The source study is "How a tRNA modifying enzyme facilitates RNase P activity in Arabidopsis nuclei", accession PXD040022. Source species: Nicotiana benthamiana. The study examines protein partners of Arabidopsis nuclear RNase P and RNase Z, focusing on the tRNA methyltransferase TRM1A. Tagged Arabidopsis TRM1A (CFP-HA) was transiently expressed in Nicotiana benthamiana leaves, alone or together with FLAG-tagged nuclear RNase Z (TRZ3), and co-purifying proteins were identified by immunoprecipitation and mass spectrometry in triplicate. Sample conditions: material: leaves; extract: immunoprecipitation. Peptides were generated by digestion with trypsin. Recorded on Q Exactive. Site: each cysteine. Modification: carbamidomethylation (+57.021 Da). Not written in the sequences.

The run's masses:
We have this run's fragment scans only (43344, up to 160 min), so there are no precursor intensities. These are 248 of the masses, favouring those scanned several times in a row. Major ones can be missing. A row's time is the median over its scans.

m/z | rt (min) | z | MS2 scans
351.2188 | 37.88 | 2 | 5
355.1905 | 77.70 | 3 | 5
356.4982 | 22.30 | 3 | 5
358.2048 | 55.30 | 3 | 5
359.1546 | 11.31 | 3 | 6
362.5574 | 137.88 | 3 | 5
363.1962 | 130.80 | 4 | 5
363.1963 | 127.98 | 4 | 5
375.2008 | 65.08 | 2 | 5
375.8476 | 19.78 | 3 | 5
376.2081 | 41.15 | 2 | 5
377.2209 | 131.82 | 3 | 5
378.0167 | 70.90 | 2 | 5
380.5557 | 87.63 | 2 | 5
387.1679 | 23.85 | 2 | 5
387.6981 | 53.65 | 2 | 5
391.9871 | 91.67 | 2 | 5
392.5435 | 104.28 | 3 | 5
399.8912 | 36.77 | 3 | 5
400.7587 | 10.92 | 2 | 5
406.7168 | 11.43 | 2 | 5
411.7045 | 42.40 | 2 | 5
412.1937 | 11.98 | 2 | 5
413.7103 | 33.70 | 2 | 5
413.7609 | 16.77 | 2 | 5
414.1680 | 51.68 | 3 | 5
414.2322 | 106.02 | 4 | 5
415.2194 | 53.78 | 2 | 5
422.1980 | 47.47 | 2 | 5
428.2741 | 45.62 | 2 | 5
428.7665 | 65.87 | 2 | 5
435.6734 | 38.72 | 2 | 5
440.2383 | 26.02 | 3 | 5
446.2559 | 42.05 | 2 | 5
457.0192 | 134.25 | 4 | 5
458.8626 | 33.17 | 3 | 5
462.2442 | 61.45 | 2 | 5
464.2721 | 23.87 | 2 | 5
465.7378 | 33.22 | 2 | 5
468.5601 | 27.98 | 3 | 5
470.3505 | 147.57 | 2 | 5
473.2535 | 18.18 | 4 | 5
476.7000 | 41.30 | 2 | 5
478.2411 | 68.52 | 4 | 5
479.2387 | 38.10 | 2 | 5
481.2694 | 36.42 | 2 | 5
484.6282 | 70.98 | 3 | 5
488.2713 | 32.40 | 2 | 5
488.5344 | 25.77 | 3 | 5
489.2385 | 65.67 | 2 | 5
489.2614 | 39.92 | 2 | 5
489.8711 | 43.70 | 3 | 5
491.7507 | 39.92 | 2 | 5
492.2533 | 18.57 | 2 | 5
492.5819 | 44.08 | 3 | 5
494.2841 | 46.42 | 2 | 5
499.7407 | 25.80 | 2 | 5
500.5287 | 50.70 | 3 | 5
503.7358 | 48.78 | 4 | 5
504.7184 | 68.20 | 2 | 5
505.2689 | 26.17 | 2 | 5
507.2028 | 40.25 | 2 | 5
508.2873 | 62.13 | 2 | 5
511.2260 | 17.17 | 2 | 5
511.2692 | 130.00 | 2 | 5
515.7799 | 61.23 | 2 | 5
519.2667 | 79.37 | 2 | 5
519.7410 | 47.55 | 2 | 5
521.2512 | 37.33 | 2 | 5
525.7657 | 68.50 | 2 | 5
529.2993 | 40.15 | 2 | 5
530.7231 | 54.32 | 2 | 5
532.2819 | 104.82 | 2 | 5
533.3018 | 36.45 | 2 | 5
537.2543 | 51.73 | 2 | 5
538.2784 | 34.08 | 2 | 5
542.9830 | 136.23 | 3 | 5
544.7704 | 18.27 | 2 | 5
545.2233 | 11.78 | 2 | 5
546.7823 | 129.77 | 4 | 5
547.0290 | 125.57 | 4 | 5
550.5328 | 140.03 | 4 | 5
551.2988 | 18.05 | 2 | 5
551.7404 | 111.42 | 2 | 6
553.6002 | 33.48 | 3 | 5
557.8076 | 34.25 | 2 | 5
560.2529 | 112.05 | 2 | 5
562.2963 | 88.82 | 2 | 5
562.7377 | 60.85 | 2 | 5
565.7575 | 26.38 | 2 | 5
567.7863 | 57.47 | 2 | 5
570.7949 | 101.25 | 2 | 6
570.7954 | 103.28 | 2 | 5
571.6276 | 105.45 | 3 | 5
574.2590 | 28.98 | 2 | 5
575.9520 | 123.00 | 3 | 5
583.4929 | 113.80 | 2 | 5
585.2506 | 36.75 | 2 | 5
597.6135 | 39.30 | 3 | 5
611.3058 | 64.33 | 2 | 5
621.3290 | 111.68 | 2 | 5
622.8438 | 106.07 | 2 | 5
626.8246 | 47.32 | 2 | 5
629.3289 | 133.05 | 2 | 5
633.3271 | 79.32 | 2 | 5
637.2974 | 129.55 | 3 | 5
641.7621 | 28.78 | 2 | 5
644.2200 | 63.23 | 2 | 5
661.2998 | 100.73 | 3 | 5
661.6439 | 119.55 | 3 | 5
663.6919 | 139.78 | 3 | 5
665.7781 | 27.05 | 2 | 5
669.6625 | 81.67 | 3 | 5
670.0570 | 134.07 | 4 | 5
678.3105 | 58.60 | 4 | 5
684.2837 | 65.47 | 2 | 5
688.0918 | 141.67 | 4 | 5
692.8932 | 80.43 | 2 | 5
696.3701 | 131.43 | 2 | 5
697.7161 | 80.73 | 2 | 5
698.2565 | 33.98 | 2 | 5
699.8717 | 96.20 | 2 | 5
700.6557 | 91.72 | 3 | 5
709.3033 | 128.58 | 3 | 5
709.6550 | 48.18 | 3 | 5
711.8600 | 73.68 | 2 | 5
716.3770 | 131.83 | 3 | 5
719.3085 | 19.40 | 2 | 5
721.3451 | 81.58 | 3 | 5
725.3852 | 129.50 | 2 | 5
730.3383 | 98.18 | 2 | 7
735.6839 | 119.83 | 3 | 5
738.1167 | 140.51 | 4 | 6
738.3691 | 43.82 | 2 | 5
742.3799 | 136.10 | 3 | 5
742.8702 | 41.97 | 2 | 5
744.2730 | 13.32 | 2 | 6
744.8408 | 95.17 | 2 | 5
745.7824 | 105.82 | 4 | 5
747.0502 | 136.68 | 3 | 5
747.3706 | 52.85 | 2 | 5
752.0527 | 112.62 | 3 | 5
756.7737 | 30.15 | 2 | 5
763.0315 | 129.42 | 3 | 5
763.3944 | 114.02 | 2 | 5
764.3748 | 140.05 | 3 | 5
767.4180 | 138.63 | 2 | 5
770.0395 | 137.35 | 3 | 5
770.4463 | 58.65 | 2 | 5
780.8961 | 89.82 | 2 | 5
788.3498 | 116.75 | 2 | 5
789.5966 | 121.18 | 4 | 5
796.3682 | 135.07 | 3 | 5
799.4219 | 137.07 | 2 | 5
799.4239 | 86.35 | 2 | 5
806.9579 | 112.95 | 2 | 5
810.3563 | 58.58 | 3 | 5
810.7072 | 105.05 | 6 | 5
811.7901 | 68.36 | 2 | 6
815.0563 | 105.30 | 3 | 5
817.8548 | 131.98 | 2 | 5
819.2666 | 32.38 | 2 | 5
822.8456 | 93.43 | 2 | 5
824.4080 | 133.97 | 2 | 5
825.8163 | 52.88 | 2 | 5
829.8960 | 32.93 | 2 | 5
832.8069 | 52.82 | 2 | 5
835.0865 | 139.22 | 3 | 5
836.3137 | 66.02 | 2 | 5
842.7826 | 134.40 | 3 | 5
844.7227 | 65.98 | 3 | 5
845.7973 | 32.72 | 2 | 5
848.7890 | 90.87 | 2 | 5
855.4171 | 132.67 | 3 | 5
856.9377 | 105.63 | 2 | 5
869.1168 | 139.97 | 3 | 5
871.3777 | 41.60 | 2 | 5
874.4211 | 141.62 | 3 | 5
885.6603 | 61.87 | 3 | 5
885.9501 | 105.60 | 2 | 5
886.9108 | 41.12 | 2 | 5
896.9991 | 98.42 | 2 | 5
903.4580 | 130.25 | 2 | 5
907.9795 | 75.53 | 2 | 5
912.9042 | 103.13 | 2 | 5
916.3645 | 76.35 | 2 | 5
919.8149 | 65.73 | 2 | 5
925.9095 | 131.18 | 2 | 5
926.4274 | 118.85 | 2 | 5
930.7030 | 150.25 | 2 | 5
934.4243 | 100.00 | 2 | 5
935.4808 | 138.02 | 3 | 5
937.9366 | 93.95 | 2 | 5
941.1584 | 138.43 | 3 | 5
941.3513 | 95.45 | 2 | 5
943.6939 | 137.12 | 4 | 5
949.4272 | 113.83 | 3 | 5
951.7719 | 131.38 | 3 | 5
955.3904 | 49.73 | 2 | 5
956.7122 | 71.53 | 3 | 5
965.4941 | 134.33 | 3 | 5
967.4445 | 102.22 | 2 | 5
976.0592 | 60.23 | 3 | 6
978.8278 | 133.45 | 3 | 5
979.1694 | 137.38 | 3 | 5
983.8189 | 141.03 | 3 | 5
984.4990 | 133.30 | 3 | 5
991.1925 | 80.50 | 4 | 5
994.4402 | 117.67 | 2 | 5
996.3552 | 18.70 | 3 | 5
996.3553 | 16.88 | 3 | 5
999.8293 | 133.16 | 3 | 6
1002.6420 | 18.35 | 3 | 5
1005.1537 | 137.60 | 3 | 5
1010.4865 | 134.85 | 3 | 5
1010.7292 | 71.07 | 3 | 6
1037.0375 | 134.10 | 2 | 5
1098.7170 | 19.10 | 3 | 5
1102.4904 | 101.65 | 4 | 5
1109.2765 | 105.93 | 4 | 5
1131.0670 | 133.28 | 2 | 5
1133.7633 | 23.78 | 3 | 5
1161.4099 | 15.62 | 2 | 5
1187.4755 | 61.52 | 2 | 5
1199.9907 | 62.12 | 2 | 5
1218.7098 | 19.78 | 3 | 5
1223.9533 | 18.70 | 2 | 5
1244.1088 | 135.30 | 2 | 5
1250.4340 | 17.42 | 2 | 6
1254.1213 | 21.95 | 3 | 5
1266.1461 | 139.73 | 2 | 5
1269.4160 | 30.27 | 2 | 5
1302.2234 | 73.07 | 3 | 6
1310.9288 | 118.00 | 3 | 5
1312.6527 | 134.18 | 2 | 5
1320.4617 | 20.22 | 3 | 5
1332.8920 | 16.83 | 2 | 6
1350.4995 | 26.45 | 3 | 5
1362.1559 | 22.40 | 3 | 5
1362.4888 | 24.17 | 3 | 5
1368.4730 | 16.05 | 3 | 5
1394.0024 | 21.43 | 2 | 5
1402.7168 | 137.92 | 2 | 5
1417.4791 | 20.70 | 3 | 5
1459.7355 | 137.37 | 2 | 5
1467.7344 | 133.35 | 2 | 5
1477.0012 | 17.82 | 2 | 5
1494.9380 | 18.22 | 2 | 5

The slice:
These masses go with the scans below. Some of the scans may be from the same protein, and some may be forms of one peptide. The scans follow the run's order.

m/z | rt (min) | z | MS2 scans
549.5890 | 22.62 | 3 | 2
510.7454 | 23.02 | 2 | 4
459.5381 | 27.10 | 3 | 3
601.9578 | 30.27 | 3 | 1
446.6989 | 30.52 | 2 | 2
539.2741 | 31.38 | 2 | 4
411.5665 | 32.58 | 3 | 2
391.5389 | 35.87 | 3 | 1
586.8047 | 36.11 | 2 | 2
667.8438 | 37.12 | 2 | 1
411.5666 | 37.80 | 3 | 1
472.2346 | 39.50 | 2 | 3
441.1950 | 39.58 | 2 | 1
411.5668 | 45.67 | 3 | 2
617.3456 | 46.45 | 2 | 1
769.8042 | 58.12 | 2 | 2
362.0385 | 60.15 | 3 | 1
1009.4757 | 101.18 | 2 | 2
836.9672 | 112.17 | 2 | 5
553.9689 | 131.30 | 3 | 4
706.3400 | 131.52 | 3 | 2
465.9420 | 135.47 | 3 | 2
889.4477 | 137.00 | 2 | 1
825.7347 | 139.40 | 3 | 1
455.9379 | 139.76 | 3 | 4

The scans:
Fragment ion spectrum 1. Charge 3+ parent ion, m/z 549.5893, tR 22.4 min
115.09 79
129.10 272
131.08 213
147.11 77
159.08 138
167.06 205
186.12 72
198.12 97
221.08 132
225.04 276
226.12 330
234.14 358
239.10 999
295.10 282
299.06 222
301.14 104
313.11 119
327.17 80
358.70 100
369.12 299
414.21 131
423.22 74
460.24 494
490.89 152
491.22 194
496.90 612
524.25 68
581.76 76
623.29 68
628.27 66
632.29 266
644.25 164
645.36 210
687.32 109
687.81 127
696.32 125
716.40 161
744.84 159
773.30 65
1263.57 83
Peak annotations:
147.11  y1
234.14  y2
460.24  y4
645.36  y6
716.40  y7
358.70  y7(2+)
423.22  y8(2+)
524.25  y10(2+)
581.76  y11(2+)
1263.57  y12
632.29  y12(2+)
696.32  y13(2+)
744.84  y14(2+)
496.90  y14(3+)
159.08  b2
129.10  y1-H2O
414.21  y8-H2O(2+)
623.29  y12-H2O(2+)
687.32  y13-H2O(2+)
687.81  y13-NH3(2+)
131.08  a2
327.17  internal TPQ
644.25  internal PQTDSD
Sequence: GTPQTDSDEAGKPESK, very high

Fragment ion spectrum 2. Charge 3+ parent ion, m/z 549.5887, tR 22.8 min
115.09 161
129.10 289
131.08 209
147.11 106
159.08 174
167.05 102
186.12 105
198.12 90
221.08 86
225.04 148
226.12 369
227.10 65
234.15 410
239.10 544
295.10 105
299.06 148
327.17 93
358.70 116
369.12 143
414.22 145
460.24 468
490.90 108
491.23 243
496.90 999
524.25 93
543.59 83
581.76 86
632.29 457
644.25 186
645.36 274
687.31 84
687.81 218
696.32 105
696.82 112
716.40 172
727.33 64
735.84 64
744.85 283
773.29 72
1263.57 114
The same precursor as scan 1 and at about the same time. The peaks in common include that scan's y7(2+), y10(2+), y11(2+), y12, y12(2+), y13(2+), y14(2+) and y14(3+).
Peak annotations:
147.11  y1
234.15  y2
460.24  y4
645.36  y6
716.40  y7
358.70  y7(2+)
524.25  y10(2+)
581.76  y11(2+)
1263.57  y12
632.29  y12(2+)
696.32  y13(2+)
744.85  y14(2+)
496.90  y14(3+)
159.08  b2
129.10  y1-H2O
414.22  y8-H2O(2+)
687.31  y13-H2O(2+)
687.81  y13-NH3(2+)
735.84  y14-H2O(2+)
131.08  a2
543.59  precursor-H2O(3+)
186.12  internal GK
198.12  internal PQ-CO
226.12  internal PQ
227.10  internal PE
327.17  internal TPQ
644.25  internal PQTDSD
696.82  y13(2+) iso1
Sequence: GTPQTDSDEAGKPESK, very high

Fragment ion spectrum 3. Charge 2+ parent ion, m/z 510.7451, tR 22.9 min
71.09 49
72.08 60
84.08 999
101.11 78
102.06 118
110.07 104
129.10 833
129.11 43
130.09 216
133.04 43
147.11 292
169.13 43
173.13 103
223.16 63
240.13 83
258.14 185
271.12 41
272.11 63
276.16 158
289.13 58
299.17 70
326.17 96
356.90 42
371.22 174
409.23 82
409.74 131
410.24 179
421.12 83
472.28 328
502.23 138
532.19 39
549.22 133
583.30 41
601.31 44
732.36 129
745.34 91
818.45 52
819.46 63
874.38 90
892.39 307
Peak annotations:
147.11  y1
276.16  y2
472.28  y4
601.31  y5
732.36  y6
892.39  y7
289.13  b2
549.22  b4
745.34  b6
874.38  b7
129.10  y1-H2O
130.09  y1-NH3
258.14  y2-H2O
271.12  b2-H2O
272.11  b2-NH3
532.19  b4-NH3
101.11  a1
502.23  precursor-NH3(2+)
326.17  internal EPV
421.12  internal CME
72.08  immonium V
84.08  immonium K-NH3
102.06  immonium E
133.04  immonium C(cam)
Sequence: KCMEPVEK, very high

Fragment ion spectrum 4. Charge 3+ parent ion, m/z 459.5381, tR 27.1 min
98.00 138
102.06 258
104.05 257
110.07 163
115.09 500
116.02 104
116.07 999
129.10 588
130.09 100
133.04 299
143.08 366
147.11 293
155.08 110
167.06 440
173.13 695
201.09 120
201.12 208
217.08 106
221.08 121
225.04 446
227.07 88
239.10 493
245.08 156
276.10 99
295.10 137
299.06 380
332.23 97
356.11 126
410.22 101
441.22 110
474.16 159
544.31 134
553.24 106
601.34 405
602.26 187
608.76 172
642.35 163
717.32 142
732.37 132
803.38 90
Peak annotations:
147.11  y1
332.23  y3
544.31  y5
601.34  y6
732.37  y7
553.24  y10(2+)
143.08  b2
129.10  y1-H2O
130.09  y1-NH3
608.76  y11-H2O(2+)
115.09  a2
102.06  immonium E
104.05  immonium M
Sequence: AAEDEEMGPDGKK, very high

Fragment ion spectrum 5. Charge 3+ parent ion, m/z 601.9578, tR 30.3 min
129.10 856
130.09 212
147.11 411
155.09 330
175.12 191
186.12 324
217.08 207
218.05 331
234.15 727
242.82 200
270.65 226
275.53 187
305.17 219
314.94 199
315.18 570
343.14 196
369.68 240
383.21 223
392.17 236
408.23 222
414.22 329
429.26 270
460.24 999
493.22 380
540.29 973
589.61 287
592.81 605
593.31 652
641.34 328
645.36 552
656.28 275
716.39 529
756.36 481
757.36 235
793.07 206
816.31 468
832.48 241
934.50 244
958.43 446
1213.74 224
Peak annotations:
147.11  y1
234.15  y2
460.24  y4
645.36  y6
716.39  y7
315.18  b3
540.29  b5
270.65  b5(2+)
641.34  b6
756.36  b7
958.43  b9
129.10  y1-H2O
130.09  y1-NH3
414.22  y8-H2O(2+)
369.68  b7-H2O(2+)
186.12  internal GK
217.08  internal TD
Sequence: RGTPQTDSDEAGKPESK at M+1, very high

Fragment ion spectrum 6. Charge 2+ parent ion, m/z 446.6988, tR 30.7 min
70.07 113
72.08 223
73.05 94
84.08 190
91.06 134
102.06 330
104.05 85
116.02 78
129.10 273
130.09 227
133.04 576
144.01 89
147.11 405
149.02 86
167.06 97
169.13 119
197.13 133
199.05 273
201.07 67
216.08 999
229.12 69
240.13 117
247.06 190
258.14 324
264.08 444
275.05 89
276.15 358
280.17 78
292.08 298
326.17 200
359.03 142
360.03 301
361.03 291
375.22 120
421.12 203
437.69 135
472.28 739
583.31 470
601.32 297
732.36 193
Against scan 3, this peptide measures about 128.09 Da lighter. The peaks in common include scan 3's y1, y2, y4, y5 and y6. Shifted by that mass: that scan's b4 to 421.12 (b3 here).
Peak annotations:
147.11  y1
276.15  y2
375.22  y3
472.28  y4
601.32  y5
732.36  y6
292.08  b2
421.12  b3
129.10  y1-H2O
130.09  y1-NH3
258.14  y2-H2O
583.31  y5-H2O
133.04  a1
264.08  a2
437.69  precursor-H2O(2+)
169.13  internal PV-CO
197.13  internal PV
229.12  internal VE
326.17  internal EPV
70.07  immonium P
72.08  immonium V
84.08  immonium K-NH3
102.06  immonium E
104.05  immonium M
Sequence: CMEPVEK, very high

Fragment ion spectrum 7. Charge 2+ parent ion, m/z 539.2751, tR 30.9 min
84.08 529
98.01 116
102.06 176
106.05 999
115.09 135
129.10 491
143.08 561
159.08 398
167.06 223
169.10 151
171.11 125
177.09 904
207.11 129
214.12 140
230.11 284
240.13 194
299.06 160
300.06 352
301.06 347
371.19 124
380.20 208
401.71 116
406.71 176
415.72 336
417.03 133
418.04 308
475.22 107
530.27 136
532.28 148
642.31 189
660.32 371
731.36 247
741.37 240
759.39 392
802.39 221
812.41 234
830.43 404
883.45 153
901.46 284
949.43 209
Peak annotations:
106.05  y1
177.09  y2
660.32  b6
759.39  b7
380.20  b7(2+)
830.43  b8
415.72  b8(2+)
901.46  b9
159.08  y2-H2O
230.11  y3-H2O
802.39  y9-H2O
240.13  b2-H2O
642.31  b6-H2O
741.37  b7-H2O
371.19  b7-H2O(2+)
812.41  b8-H2O
406.71  b8-H2O(2+)
883.45  b9-H2O
102.06  a1
530.27  precursor-H2O(2+)
115.09  internal AA-CO
143.08  internal AA
171.11  internal AV
214.12  internal AAA
84.08  immonium K-NH3
Sequence: EKTTEAVAAAS, very high

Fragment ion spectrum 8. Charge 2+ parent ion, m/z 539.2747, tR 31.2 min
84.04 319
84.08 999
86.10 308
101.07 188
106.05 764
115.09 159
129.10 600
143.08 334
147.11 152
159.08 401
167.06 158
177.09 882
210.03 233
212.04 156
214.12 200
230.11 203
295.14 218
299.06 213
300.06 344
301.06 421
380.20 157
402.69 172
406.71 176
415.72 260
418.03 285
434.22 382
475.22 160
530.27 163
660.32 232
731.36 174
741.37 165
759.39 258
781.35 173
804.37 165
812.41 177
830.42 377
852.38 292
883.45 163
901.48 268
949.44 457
Same precursor as scan 7 and at about the same time. Shared peaks include scan 7's b6, b7, b7(2+), b8, b8(2+), y1 and y2.
Peak annotations:
106.05  y1
177.09  y2
295.14  b5(2+)
660.32  b6
759.39  b7
380.20  b7(2+)
830.42  b8
415.72  b8(2+)
159.08  y2-H2O
230.11  y3-H2O
741.37  b7-H2O
812.41  b8-H2O
406.71  b8-H2O(2+)
883.45  b9-H2O
530.27  precursor-H2O(2+)
115.09  internal AA-CO
143.08  internal AA
214.12  internal AAA
84.04  immonium E-H2O
84.08  immonium K-NH3
Sequence: EKTTEAVAAAS, very high

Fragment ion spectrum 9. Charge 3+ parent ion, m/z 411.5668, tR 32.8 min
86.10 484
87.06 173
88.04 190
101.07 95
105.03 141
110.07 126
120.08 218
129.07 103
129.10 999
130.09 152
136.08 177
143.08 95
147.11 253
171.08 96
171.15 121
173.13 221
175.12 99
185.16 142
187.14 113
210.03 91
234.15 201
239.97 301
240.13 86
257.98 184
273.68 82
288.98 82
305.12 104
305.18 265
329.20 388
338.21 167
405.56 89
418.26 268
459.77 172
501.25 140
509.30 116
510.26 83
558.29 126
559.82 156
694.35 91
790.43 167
Peak annotations:
147.11  y1
234.15  y2
305.18  y3
418.26  y4
273.68  y5(2+)
338.21  y6(2+)
790.43  y7
459.77  y8(2+)
509.30  y9(2+)
559.82  y10(2+)
558.29  b5
129.10  y1-H2O
130.09  y1-NH3
329.20  y6-H2O(2+)
87.06  a1
405.56  precursor-H2O(3+)
86.10  immonium L/I
88.04  immonium D
Sequence: NTVKDEKIASK, very high

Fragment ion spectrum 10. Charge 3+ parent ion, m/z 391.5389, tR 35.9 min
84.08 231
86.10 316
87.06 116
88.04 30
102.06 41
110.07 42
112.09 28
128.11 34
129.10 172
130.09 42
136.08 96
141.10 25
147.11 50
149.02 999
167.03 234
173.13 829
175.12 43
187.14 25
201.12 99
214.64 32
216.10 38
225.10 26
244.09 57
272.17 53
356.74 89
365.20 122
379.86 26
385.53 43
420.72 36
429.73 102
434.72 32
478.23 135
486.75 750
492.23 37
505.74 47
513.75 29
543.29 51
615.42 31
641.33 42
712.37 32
Peak annotations:
175.12  y1
272.17  y2
214.64  y3(2+)
365.20  y6(2+)
429.73  y7(2+)
486.75  y8(2+)
543.29  y9(2+)
201.12  b2
641.33  y5-NH3
712.37  y6-NH3
420.72  y7-H2O(2+)
478.23  y8-NH3(2+)
173.13  a2
216.10  internal NE-CO
244.09  internal NE
86.10  immonium L/I
87.06  immonium N
102.06  immonium E
112.09  immonium R-NH3
Sequence: SLNEATERPR, very high

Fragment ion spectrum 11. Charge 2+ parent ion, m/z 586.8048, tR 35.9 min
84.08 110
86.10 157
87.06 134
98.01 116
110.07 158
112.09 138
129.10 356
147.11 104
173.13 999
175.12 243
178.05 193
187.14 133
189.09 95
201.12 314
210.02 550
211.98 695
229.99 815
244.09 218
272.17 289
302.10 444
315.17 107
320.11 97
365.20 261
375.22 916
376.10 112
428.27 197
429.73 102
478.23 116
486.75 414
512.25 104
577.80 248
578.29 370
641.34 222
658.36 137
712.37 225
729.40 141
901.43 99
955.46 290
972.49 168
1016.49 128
Same neutral mass as scan 10, in a different charge state and at about the same time. Shared peaks include scan 10's b2, y1, y2, y6(2+), y7(2+) and y8(2+).
Peak annotations:
175.12  y1
272.17  y2
428.27  y3
658.36  y5
729.40  y6
365.20  y6(2+)
429.73  y7(2+)
972.49  y8
486.75  y8(2+)
201.12  b2
315.17  b3
901.43  b8
641.34  y5-NH3
712.37  y6-NH3
955.46  y8-NH3
478.23  y8-NH3(2+)
173.13  a2
577.80  precursor-H2O(2+)
578.29  precursor-NH3(2+)
244.09  internal NE
86.10  immonium L/I
87.06  immonium N
112.09  immonium R-NH3
Sequence: SLNEATERPR, very high

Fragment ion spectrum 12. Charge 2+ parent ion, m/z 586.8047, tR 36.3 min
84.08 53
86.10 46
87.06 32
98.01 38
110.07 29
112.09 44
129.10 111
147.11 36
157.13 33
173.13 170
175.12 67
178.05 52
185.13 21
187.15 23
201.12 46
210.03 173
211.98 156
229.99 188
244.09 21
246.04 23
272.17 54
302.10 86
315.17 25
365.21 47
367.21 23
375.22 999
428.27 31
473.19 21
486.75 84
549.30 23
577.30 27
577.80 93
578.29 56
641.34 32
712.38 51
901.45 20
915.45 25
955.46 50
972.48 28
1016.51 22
Same neutral mass as scan 10, in a different charge state and at about the same time. Recurring here: scan 10's b2, y1, y2, y6(2+) and y8(2+).
Peak annotations:
175.12  y1
272.17  y2
428.27  y3
365.21  y6(2+)
972.48  y8
486.75  y8(2+)
201.12  b2
315.17  b3
901.45  b8
641.34  y5-NH3
712.38  y6-NH3
955.46  y8-NH3
173.13  a2
577.80  precursor-H2O(2+)
578.29  precursor-NH3(2+)
86.10  immonium L/I
87.06  immonium N
112.09  immonium R-NH3
Sequence: SLNEATERPR, very high

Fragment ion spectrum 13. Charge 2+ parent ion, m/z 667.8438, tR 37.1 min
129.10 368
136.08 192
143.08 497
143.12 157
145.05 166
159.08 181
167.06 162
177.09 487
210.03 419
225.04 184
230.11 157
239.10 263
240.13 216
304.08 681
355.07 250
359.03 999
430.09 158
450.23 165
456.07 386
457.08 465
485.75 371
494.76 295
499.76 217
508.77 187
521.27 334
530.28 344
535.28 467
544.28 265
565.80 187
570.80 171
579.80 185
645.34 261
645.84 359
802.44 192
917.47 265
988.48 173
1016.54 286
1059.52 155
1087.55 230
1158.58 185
Relative to scan 7, this peptide measures about 257.14 Da heavier. Shared peaks include scan 7's y2. Shifted by that mass, divided by the ion's charge: scan 7's b6 to 917.47 (b8 here), b7 to 1016.54 (b9 here), b7(2+) to 508.77 (b9(2+) here), b8 to 1087.55 (b10 here), b8(2+) to 544.28 (b10(2+) here).
Peak annotations:
177.09  y2
917.47  b8
1016.54  b9
508.77  b9(2+)
1087.55  b10
544.28  b10(2+)
1158.58  b11
579.80  b11(2+)
159.08  y2-H2O
230.11  y3-H2O
1059.52  y11-H2O
530.28  y11-H2O(2+)
240.13  b2-H2O
450.23  b8-H2O(2+)
499.76  b9-H2O(2+)
535.28  b10-H2O(2+)
570.80  b11-H2O(2+)
Sequence: EKEKTTEAVAAAS, high

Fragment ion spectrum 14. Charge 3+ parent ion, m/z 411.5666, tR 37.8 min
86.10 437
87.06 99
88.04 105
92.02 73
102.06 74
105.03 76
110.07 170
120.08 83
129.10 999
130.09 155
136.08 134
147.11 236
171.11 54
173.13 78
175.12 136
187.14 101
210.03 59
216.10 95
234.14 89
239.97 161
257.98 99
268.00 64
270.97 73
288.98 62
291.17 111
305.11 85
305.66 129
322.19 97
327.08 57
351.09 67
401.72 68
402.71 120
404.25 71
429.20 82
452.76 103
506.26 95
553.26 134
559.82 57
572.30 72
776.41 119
Peak annotations:
147.11  y1
234.14  y2
291.17  y3
404.25  y4
776.41  y7
452.76  y8(2+)
559.82  y10(2+)
216.10  b2
572.30  b5
129.10  y1-H2O
130.09  y1-NH3
322.19  y6-H2O(2+)
87.06  a1
86.10  immonium L/I
88.04  immonium D
102.06  immonium E
Sequence: NTIKDEKIGSK, very high

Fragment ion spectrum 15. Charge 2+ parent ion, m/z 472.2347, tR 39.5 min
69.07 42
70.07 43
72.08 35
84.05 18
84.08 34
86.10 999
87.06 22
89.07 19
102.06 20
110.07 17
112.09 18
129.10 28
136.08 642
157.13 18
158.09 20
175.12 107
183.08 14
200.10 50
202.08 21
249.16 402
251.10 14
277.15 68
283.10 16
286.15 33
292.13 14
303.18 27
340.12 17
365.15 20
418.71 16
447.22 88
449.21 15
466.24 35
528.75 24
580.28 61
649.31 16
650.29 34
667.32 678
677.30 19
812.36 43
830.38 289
Peak annotations:
175.12  y1
303.18  y2
466.24  y3
580.28  y4
667.32  y5
830.38  y6
277.15  b2
158.09  y1-NH3
286.15  y2-NH3
449.21  y3-NH3
649.31  y5-H2O
650.29  y5-NH3
812.36  y6-H2O
249.16  a2
202.08  internal SN
251.10  internal YS
292.13  internal YQ
365.15  internal YSN
84.05  immonium Q-NH3
86.10  immonium L/I
87.06  immonium N
112.09  immonium R-NH3
136.08  immonium Y
Sequence: IYSNYQR, very high

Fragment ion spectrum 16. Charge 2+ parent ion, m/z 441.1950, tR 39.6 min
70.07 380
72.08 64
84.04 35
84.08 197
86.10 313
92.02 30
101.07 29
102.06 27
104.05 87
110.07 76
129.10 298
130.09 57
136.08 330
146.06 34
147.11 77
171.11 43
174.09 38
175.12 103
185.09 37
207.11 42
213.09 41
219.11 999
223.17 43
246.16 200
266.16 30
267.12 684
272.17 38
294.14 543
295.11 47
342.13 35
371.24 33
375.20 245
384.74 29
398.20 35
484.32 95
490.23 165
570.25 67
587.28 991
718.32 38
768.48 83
Peak annotations:
175.12  y1
246.16  y2
375.20  y3
490.23  y4
587.28  y5
294.14  y5(2+)
718.32  y6
295.11  b2
570.25  y5-NH3
267.12  a2
185.09  internal PD-CO
213.09  internal PD
342.13  internal PDE
70.07  immonium P
84.04  immonium E-H2O
102.06  immonium E
104.05  immonium M
136.08  immonium Y
Sequence: YMPDEAR, high

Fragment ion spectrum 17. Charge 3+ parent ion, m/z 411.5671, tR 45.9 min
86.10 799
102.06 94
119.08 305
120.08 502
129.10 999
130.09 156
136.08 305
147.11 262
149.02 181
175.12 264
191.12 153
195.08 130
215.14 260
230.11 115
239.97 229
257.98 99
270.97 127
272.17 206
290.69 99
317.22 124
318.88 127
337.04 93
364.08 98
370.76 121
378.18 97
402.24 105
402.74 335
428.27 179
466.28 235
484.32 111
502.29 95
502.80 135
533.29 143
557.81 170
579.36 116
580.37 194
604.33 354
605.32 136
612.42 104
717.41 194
Peak annotations:
147.11  y1
317.22  y3
533.29  y5
604.33  y6
717.41  y7
502.29  y10(2+)
230.11  b2
129.10  y1-H2O
130.09  y1-NH3
557.81  y11-NH3(2+)
86.10  immonium L/I
102.06  immonium E
Sequence: TQGTKIASEGLK, high

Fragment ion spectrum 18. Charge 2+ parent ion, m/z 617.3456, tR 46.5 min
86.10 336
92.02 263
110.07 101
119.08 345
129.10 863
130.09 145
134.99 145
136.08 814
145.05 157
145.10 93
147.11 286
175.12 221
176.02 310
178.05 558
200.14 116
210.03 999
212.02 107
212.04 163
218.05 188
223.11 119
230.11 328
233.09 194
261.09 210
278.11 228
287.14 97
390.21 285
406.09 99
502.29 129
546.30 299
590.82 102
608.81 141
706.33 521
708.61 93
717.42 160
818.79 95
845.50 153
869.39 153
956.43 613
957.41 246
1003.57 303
Peak annotations:
147.11  y1
717.42  y7
845.50  y8
502.29  y10(2+)
230.11  b2
287.14  b3
129.10  y1-H2O
130.09  y1-NH3
86.10  immonium L/I
Sequence: TQGTKIASEGLK at M+1, high

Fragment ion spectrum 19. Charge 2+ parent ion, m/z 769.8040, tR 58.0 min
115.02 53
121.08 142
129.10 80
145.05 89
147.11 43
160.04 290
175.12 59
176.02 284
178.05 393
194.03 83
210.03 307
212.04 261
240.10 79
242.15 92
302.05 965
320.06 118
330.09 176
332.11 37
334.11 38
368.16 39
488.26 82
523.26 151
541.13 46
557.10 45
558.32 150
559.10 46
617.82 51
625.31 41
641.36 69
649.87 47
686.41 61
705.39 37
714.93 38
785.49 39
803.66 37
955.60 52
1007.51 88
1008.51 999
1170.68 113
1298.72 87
Peak annotations: no ion series assigned
Sequence: not identified

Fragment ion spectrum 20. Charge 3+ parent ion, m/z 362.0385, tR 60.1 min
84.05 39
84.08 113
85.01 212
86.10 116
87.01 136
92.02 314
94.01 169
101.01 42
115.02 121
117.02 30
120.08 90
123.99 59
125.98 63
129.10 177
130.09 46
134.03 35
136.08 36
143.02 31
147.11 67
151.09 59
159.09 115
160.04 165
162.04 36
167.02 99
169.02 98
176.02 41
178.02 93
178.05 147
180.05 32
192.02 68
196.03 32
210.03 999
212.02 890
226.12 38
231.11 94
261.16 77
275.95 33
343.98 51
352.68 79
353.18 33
Peak annotations: no ion series assigned
Sequence: no reliable match

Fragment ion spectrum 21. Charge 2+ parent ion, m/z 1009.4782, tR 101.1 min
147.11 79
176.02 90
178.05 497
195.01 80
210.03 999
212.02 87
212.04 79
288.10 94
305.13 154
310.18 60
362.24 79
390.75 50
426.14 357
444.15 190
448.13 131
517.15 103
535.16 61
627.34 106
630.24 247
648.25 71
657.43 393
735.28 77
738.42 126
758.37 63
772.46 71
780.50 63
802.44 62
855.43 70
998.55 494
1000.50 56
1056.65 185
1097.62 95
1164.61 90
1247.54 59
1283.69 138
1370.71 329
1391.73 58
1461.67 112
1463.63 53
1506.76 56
Peak annotations:
147.11  y1
362.24  y3
657.43  y6
772.46  y7
998.55  y9
1097.62  y10
1283.69  y12
1370.71  y13
288.10  b2
448.13  b3
535.16  b4
648.25  b5
735.28  b6
517.15  b4-H2O
630.24  b5-H2O
Sequence: [Acetyl]-MNCSISGEVPEDPVVSKK, very high

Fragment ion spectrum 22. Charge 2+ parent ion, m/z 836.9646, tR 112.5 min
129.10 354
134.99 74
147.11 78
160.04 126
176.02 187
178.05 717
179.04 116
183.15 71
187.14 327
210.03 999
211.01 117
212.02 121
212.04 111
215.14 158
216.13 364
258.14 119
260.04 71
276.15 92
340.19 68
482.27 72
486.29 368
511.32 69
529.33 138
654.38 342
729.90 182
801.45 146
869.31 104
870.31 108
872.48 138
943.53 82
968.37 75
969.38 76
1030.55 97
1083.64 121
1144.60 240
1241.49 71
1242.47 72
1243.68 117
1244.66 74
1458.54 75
Peak annotations: no ion series assigned
Sequence: no reliable match

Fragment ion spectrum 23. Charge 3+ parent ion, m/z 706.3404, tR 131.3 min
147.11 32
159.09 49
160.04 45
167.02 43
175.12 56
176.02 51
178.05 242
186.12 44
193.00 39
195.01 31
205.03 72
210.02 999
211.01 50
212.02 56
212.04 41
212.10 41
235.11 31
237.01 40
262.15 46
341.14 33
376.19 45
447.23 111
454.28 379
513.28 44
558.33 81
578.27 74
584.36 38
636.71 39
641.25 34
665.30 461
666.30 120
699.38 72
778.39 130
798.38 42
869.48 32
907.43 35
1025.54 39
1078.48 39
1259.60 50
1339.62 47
Peak annotations:
175.12  y1
262.15  y2
376.19  y3
447.23  y4
578.27  y5
665.30  y6
778.39  y7
907.43  y8
1078.48  y10
186.12  b2
584.36  b5
699.38  b6
1339.62  b12
341.14  internal PNE
641.25  internal PNEGNE
159.09  immonium W
Sequence: GKVWLDPNEGNEISMANSR, very high

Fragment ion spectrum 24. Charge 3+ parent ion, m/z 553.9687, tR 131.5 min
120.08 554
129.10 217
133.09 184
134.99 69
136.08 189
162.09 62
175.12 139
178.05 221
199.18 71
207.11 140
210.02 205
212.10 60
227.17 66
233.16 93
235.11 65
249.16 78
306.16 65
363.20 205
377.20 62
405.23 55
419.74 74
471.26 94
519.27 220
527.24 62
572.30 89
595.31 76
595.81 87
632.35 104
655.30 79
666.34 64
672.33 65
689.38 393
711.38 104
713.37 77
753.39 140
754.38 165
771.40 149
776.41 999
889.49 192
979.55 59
Peak annotations:
175.12  y1
306.16  y2
405.23  y3
519.27  y4
632.35  y5
689.38  y6
776.41  y7
889.49  y8
672.33  b7
771.40  b8
527.24  b5-NH3
655.30  b7-NH3
753.39  b8-H2O
754.38  b8-NH3
377.20  b8-H2O(2+)
Sequence: QATKDAGVISGLNVMR, very high

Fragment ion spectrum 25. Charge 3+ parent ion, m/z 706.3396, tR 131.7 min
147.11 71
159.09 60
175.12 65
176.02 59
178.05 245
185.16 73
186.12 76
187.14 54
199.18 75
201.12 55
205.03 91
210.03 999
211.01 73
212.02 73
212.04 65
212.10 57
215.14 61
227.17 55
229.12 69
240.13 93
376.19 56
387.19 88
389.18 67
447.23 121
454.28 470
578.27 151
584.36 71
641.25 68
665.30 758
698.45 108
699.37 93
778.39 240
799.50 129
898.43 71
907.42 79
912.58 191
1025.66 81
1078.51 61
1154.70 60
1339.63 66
Same precursor as scan 23 and at about the same time. The peaks in common include that scan's b2, b12, y1, y3, y4, y5, y6 and y7.
Peak annotations:
175.12  y1
376.19  y3
447.23  y4
578.27  y5
665.30  y6
778.39  y7
186.12  b2
1339.63  b12
641.25  internal PNEGNE
159.09  immonium W
Sequence: GKVWLDPNEGNEISMANSR, very high

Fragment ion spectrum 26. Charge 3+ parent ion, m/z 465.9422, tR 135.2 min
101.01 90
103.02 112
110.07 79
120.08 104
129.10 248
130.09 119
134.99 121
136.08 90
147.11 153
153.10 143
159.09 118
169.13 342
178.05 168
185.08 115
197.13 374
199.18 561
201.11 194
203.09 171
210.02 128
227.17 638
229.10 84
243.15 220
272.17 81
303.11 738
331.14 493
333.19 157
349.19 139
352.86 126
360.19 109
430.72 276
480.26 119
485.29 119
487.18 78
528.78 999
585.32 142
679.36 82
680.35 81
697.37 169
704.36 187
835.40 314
Peak annotations:
272.17  y2
485.29  y4
243.15  y4(2+)
697.37  y6
349.19  y6(2+)
430.72  y7(2+)
480.26  y8(2+)
528.78  y9(2+)
352.86  y9(3+)
585.32  y10(2+)
227.17  b2
679.36  y6-H2O
680.35  y6-NH3
199.18  a2
169.13  internal PV-CO
197.13  internal PV
360.19  internal PVY
136.08  immonium Y
Sequence: ILIPVYPDGRPR, very high

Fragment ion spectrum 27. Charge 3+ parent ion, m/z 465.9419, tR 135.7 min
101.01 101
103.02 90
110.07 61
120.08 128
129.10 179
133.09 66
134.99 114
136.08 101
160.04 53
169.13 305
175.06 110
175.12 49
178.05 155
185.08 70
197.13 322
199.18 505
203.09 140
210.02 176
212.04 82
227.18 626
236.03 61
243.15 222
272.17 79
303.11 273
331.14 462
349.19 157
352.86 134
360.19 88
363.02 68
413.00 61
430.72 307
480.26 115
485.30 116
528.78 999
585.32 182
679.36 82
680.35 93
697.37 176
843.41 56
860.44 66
The same precursor as scan 26 and at about the same time. Shared peaks include that scan's y4(2+), y6, y6(2+), y7(2+), y8(2+), y9(2+), y9(3+) and y10(2+).
Peak annotations:
175.12  y1
272.17  y2
485.30  y4
243.15  y4(2+)
697.37  y6
349.19  y6(2+)
860.44  y7
430.72  y7(2+)
480.26  y8(2+)
528.78  y9(2+)
352.86  y9(3+)
585.32  y10(2+)
227.18  b2
679.36  y6-H2O
843.41  y7-NH3
199.18  a2
169.13  internal PV-CO
197.13  internal PV
360.19  internal PVY
136.08  immonium Y
Sequence: ILIPVYPDGRPR, very high

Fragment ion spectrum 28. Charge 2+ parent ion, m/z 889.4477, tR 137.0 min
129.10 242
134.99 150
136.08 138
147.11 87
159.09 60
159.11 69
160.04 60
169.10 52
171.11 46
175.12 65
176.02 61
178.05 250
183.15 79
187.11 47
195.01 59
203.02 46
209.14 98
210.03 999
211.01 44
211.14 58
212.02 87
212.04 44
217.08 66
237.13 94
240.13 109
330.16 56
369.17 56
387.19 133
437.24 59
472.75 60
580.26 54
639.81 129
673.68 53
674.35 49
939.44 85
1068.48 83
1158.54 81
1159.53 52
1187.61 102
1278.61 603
Peak annotations:
175.12  y1
939.44  y7
1068.48  y8
1278.61  y10
639.81  y10(2+)
217.08  b2
330.16  b3
387.19  b4
369.17  b4-H2O
Sequence: TDLGLPLEFQDTICR, high

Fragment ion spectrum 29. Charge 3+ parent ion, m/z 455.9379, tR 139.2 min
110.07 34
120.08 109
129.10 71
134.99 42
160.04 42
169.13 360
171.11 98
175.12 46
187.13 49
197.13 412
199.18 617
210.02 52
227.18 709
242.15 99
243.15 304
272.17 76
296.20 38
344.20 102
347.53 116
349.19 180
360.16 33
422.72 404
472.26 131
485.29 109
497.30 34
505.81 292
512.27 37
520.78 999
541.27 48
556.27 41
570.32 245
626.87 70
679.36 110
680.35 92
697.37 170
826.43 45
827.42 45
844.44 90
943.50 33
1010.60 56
Peak annotations:
175.12  y1
272.17  y2
485.29  y4
243.15  y4(2+)
697.37  y6
349.19  y6(2+)
844.44  y7
422.72  y7(2+)
943.50  y8
472.26  y8(2+)
520.78  y9(2+)
347.53  y9(3+)
570.32  y10(2+)
227.18  b2
679.36  y6-H2O
680.35  y6-NH3
826.43  y7-H2O
827.42  y7-NH3
512.27  y9-NH3(2+)
199.18  a2
169.13  internal VP-CO
197.13  internal VP
296.20  internal VPV
344.20  internal PVF
360.16  internal FPD
556.27  internal PVFPD
120.08  immonium F
Sequence: ILVPVFPDGRPR, very high

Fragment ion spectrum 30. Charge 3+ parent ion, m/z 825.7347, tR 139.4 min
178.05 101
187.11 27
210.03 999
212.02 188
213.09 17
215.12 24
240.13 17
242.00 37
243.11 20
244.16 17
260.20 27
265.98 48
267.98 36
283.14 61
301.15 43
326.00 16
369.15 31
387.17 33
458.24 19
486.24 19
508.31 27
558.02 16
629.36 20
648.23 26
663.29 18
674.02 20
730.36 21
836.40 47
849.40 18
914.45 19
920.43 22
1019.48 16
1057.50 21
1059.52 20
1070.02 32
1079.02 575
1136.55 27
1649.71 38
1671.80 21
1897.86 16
Peak annotations: no ion series assigned
Sequence: unknown

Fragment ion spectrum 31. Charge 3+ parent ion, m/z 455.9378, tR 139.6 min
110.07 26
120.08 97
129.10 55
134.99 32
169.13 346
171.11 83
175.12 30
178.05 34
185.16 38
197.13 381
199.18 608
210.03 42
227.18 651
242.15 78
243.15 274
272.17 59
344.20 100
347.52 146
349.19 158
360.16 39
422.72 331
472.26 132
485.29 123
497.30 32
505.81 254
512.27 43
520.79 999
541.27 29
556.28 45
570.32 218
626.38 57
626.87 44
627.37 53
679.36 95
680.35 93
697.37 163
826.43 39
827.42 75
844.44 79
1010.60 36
Same precursor as scan 29 and at about the same time. Shared peaks include that scan's y6, y6(2+), y7, y7(2+), y8(2+), y9(2+), y9(3+) and y10(2+).
Peak annotations:
175.12  y1
272.17  y2
485.29  y4
243.15  y4(2+)
697.37  y6
349.19  y6(2+)
844.44  y7
422.72  y7(2+)
472.26  y8(2+)
520.79  y9(2+)
347.52  y9(3+)
570.32  y10(2+)
227.18  b2
679.36  y6-H2O
680.35  y6-NH3
826.43  y7-H2O
827.42  y7-NH3
512.27  y9-NH3(2+)
199.18  a2
169.13  internal VP-CO
197.13  internal VP
344.20  internal PVF
360.16  internal FPD
556.28  internal PVFPD
120.08  immonium F
Sequence: ILVPVFPDGRPR, very high

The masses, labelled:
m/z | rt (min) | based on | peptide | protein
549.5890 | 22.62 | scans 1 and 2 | GTPQTDSDEAGKPESK | Protein ROOT PRIMORDIUM DEFECTIVE 1 (A0A1U7UWE1)
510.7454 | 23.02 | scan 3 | KCMEPVEK | Heat shock cognate 70 kDa protein 2-like (A0A1U7WSB9)
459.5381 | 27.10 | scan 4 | AAEDEEMGPDGKK | Pre-mRNA-processing factor 19 (A0A1U7WF77)
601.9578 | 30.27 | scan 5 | RGTPQTDSDEAGKPESK at M+1 | Protein ROOT PRIMORDIUM DEFECTIVE 1 (A0A1U7UWE1)
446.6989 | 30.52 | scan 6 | CMEPVEK | Heat shock cognate 70 kDa protein 2-like (A0A1U7WSB9)
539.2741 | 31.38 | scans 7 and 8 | EKTTEAVAAAS | RPL24
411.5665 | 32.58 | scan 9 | NTVKDEKIASK | a variant or close relative of Heat shock cognate 70 kDa protein 2-like (A0A1U7WSB9)
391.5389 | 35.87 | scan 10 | SLNEATERPR | Chloroplastic group IIA intron splicing facilitator CRS1, chloroplastic (A0A1U7Y7T6)
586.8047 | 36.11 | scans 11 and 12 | SLNEATERPR | Chloroplastic group IIA intron splicing facilitator CRS1, chloroplastic (A0A1U7Y7T6)
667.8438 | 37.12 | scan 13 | EKEKTTEAVAAAS | RPL24
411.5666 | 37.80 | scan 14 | NTIKDEKIGSK | Heat shock cognate 70 kDa protein 2-like (A0A1U7WSB9)
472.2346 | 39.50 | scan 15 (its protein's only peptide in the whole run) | IYSNYQR | rps8 (rests on one peptide)
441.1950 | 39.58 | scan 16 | YMPDEAR | Eukaryotic translation initiation factor 4C (A0A1U7XQ36)
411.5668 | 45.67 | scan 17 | TQGTKIASEGLK | cyc07
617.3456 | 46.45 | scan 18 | TQGTKIASEGLK at M+1 | cyc07
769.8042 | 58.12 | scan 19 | not assigned | -
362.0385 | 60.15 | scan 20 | not assigned | -
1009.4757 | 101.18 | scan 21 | [Acetyl]-MNCSISGEVPEDPVVSKK | Pre-mRNA-processing factor 19 (A0A1U7WF77)
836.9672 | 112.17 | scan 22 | not assigned | -
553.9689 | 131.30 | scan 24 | QATKDAGVISGLNVMR | Heat shock cognate 70 kDa protein 2-like (A0A1U7WSB9)
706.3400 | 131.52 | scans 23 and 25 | GKVWLDPNEGNEISMANSR | Ribosomal protein L19 (A0A1U7WJF7)
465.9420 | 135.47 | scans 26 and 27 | ILIPVYPDGRPR | Protein ROOT PRIMORDIUM DEFECTIVE 1 (A0A1U7UWE1)
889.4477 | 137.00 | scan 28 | TDLGLPLEFQDTICR | Protein ROOT PRIMORDIUM DEFECTIVE 1 (A0A1U7UWE1)
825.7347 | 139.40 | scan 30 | not assigned | -
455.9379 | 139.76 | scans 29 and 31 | ILVPVFPDGRPR | a variant or close relative of Protein ROOT PRIMORDIUM DEFECTIVE 1 (A0A1U7UWE1)

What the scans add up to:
- Scans 1, 2, 5, 26, 27, 28, 29 and 31: 5 peptides of Protein ROOT PRIMORDIUM DEFECTIVE 1 (LOC104210004, A0A1U7UWE1, Nicotiana sylvestris) or of its close relatives.
- Scans 3, 6, 9, 14 and 24: 5 peptides of Heat shock cognate 70 kDa protein 2-like (LOC104227119, A0A1U7WSB9, Nicotiana sylvestris) or of its close relatives.
- Scans 4 and 21: 2 peptides of Pre-mRNA-processing factor 19 (LOC104225737, A0A1U7WF77, Nicotiana sylvestris). These scans cover residues 1-18 and 155-167 of its 521 residues.
- Scans 7, 8 and 13: 2 peptides of Large ribosomal subunit protein uL24c (RPL24, Q02764, Nicotiana tabacum). These scans cover residues 175-187 of its 187 residues.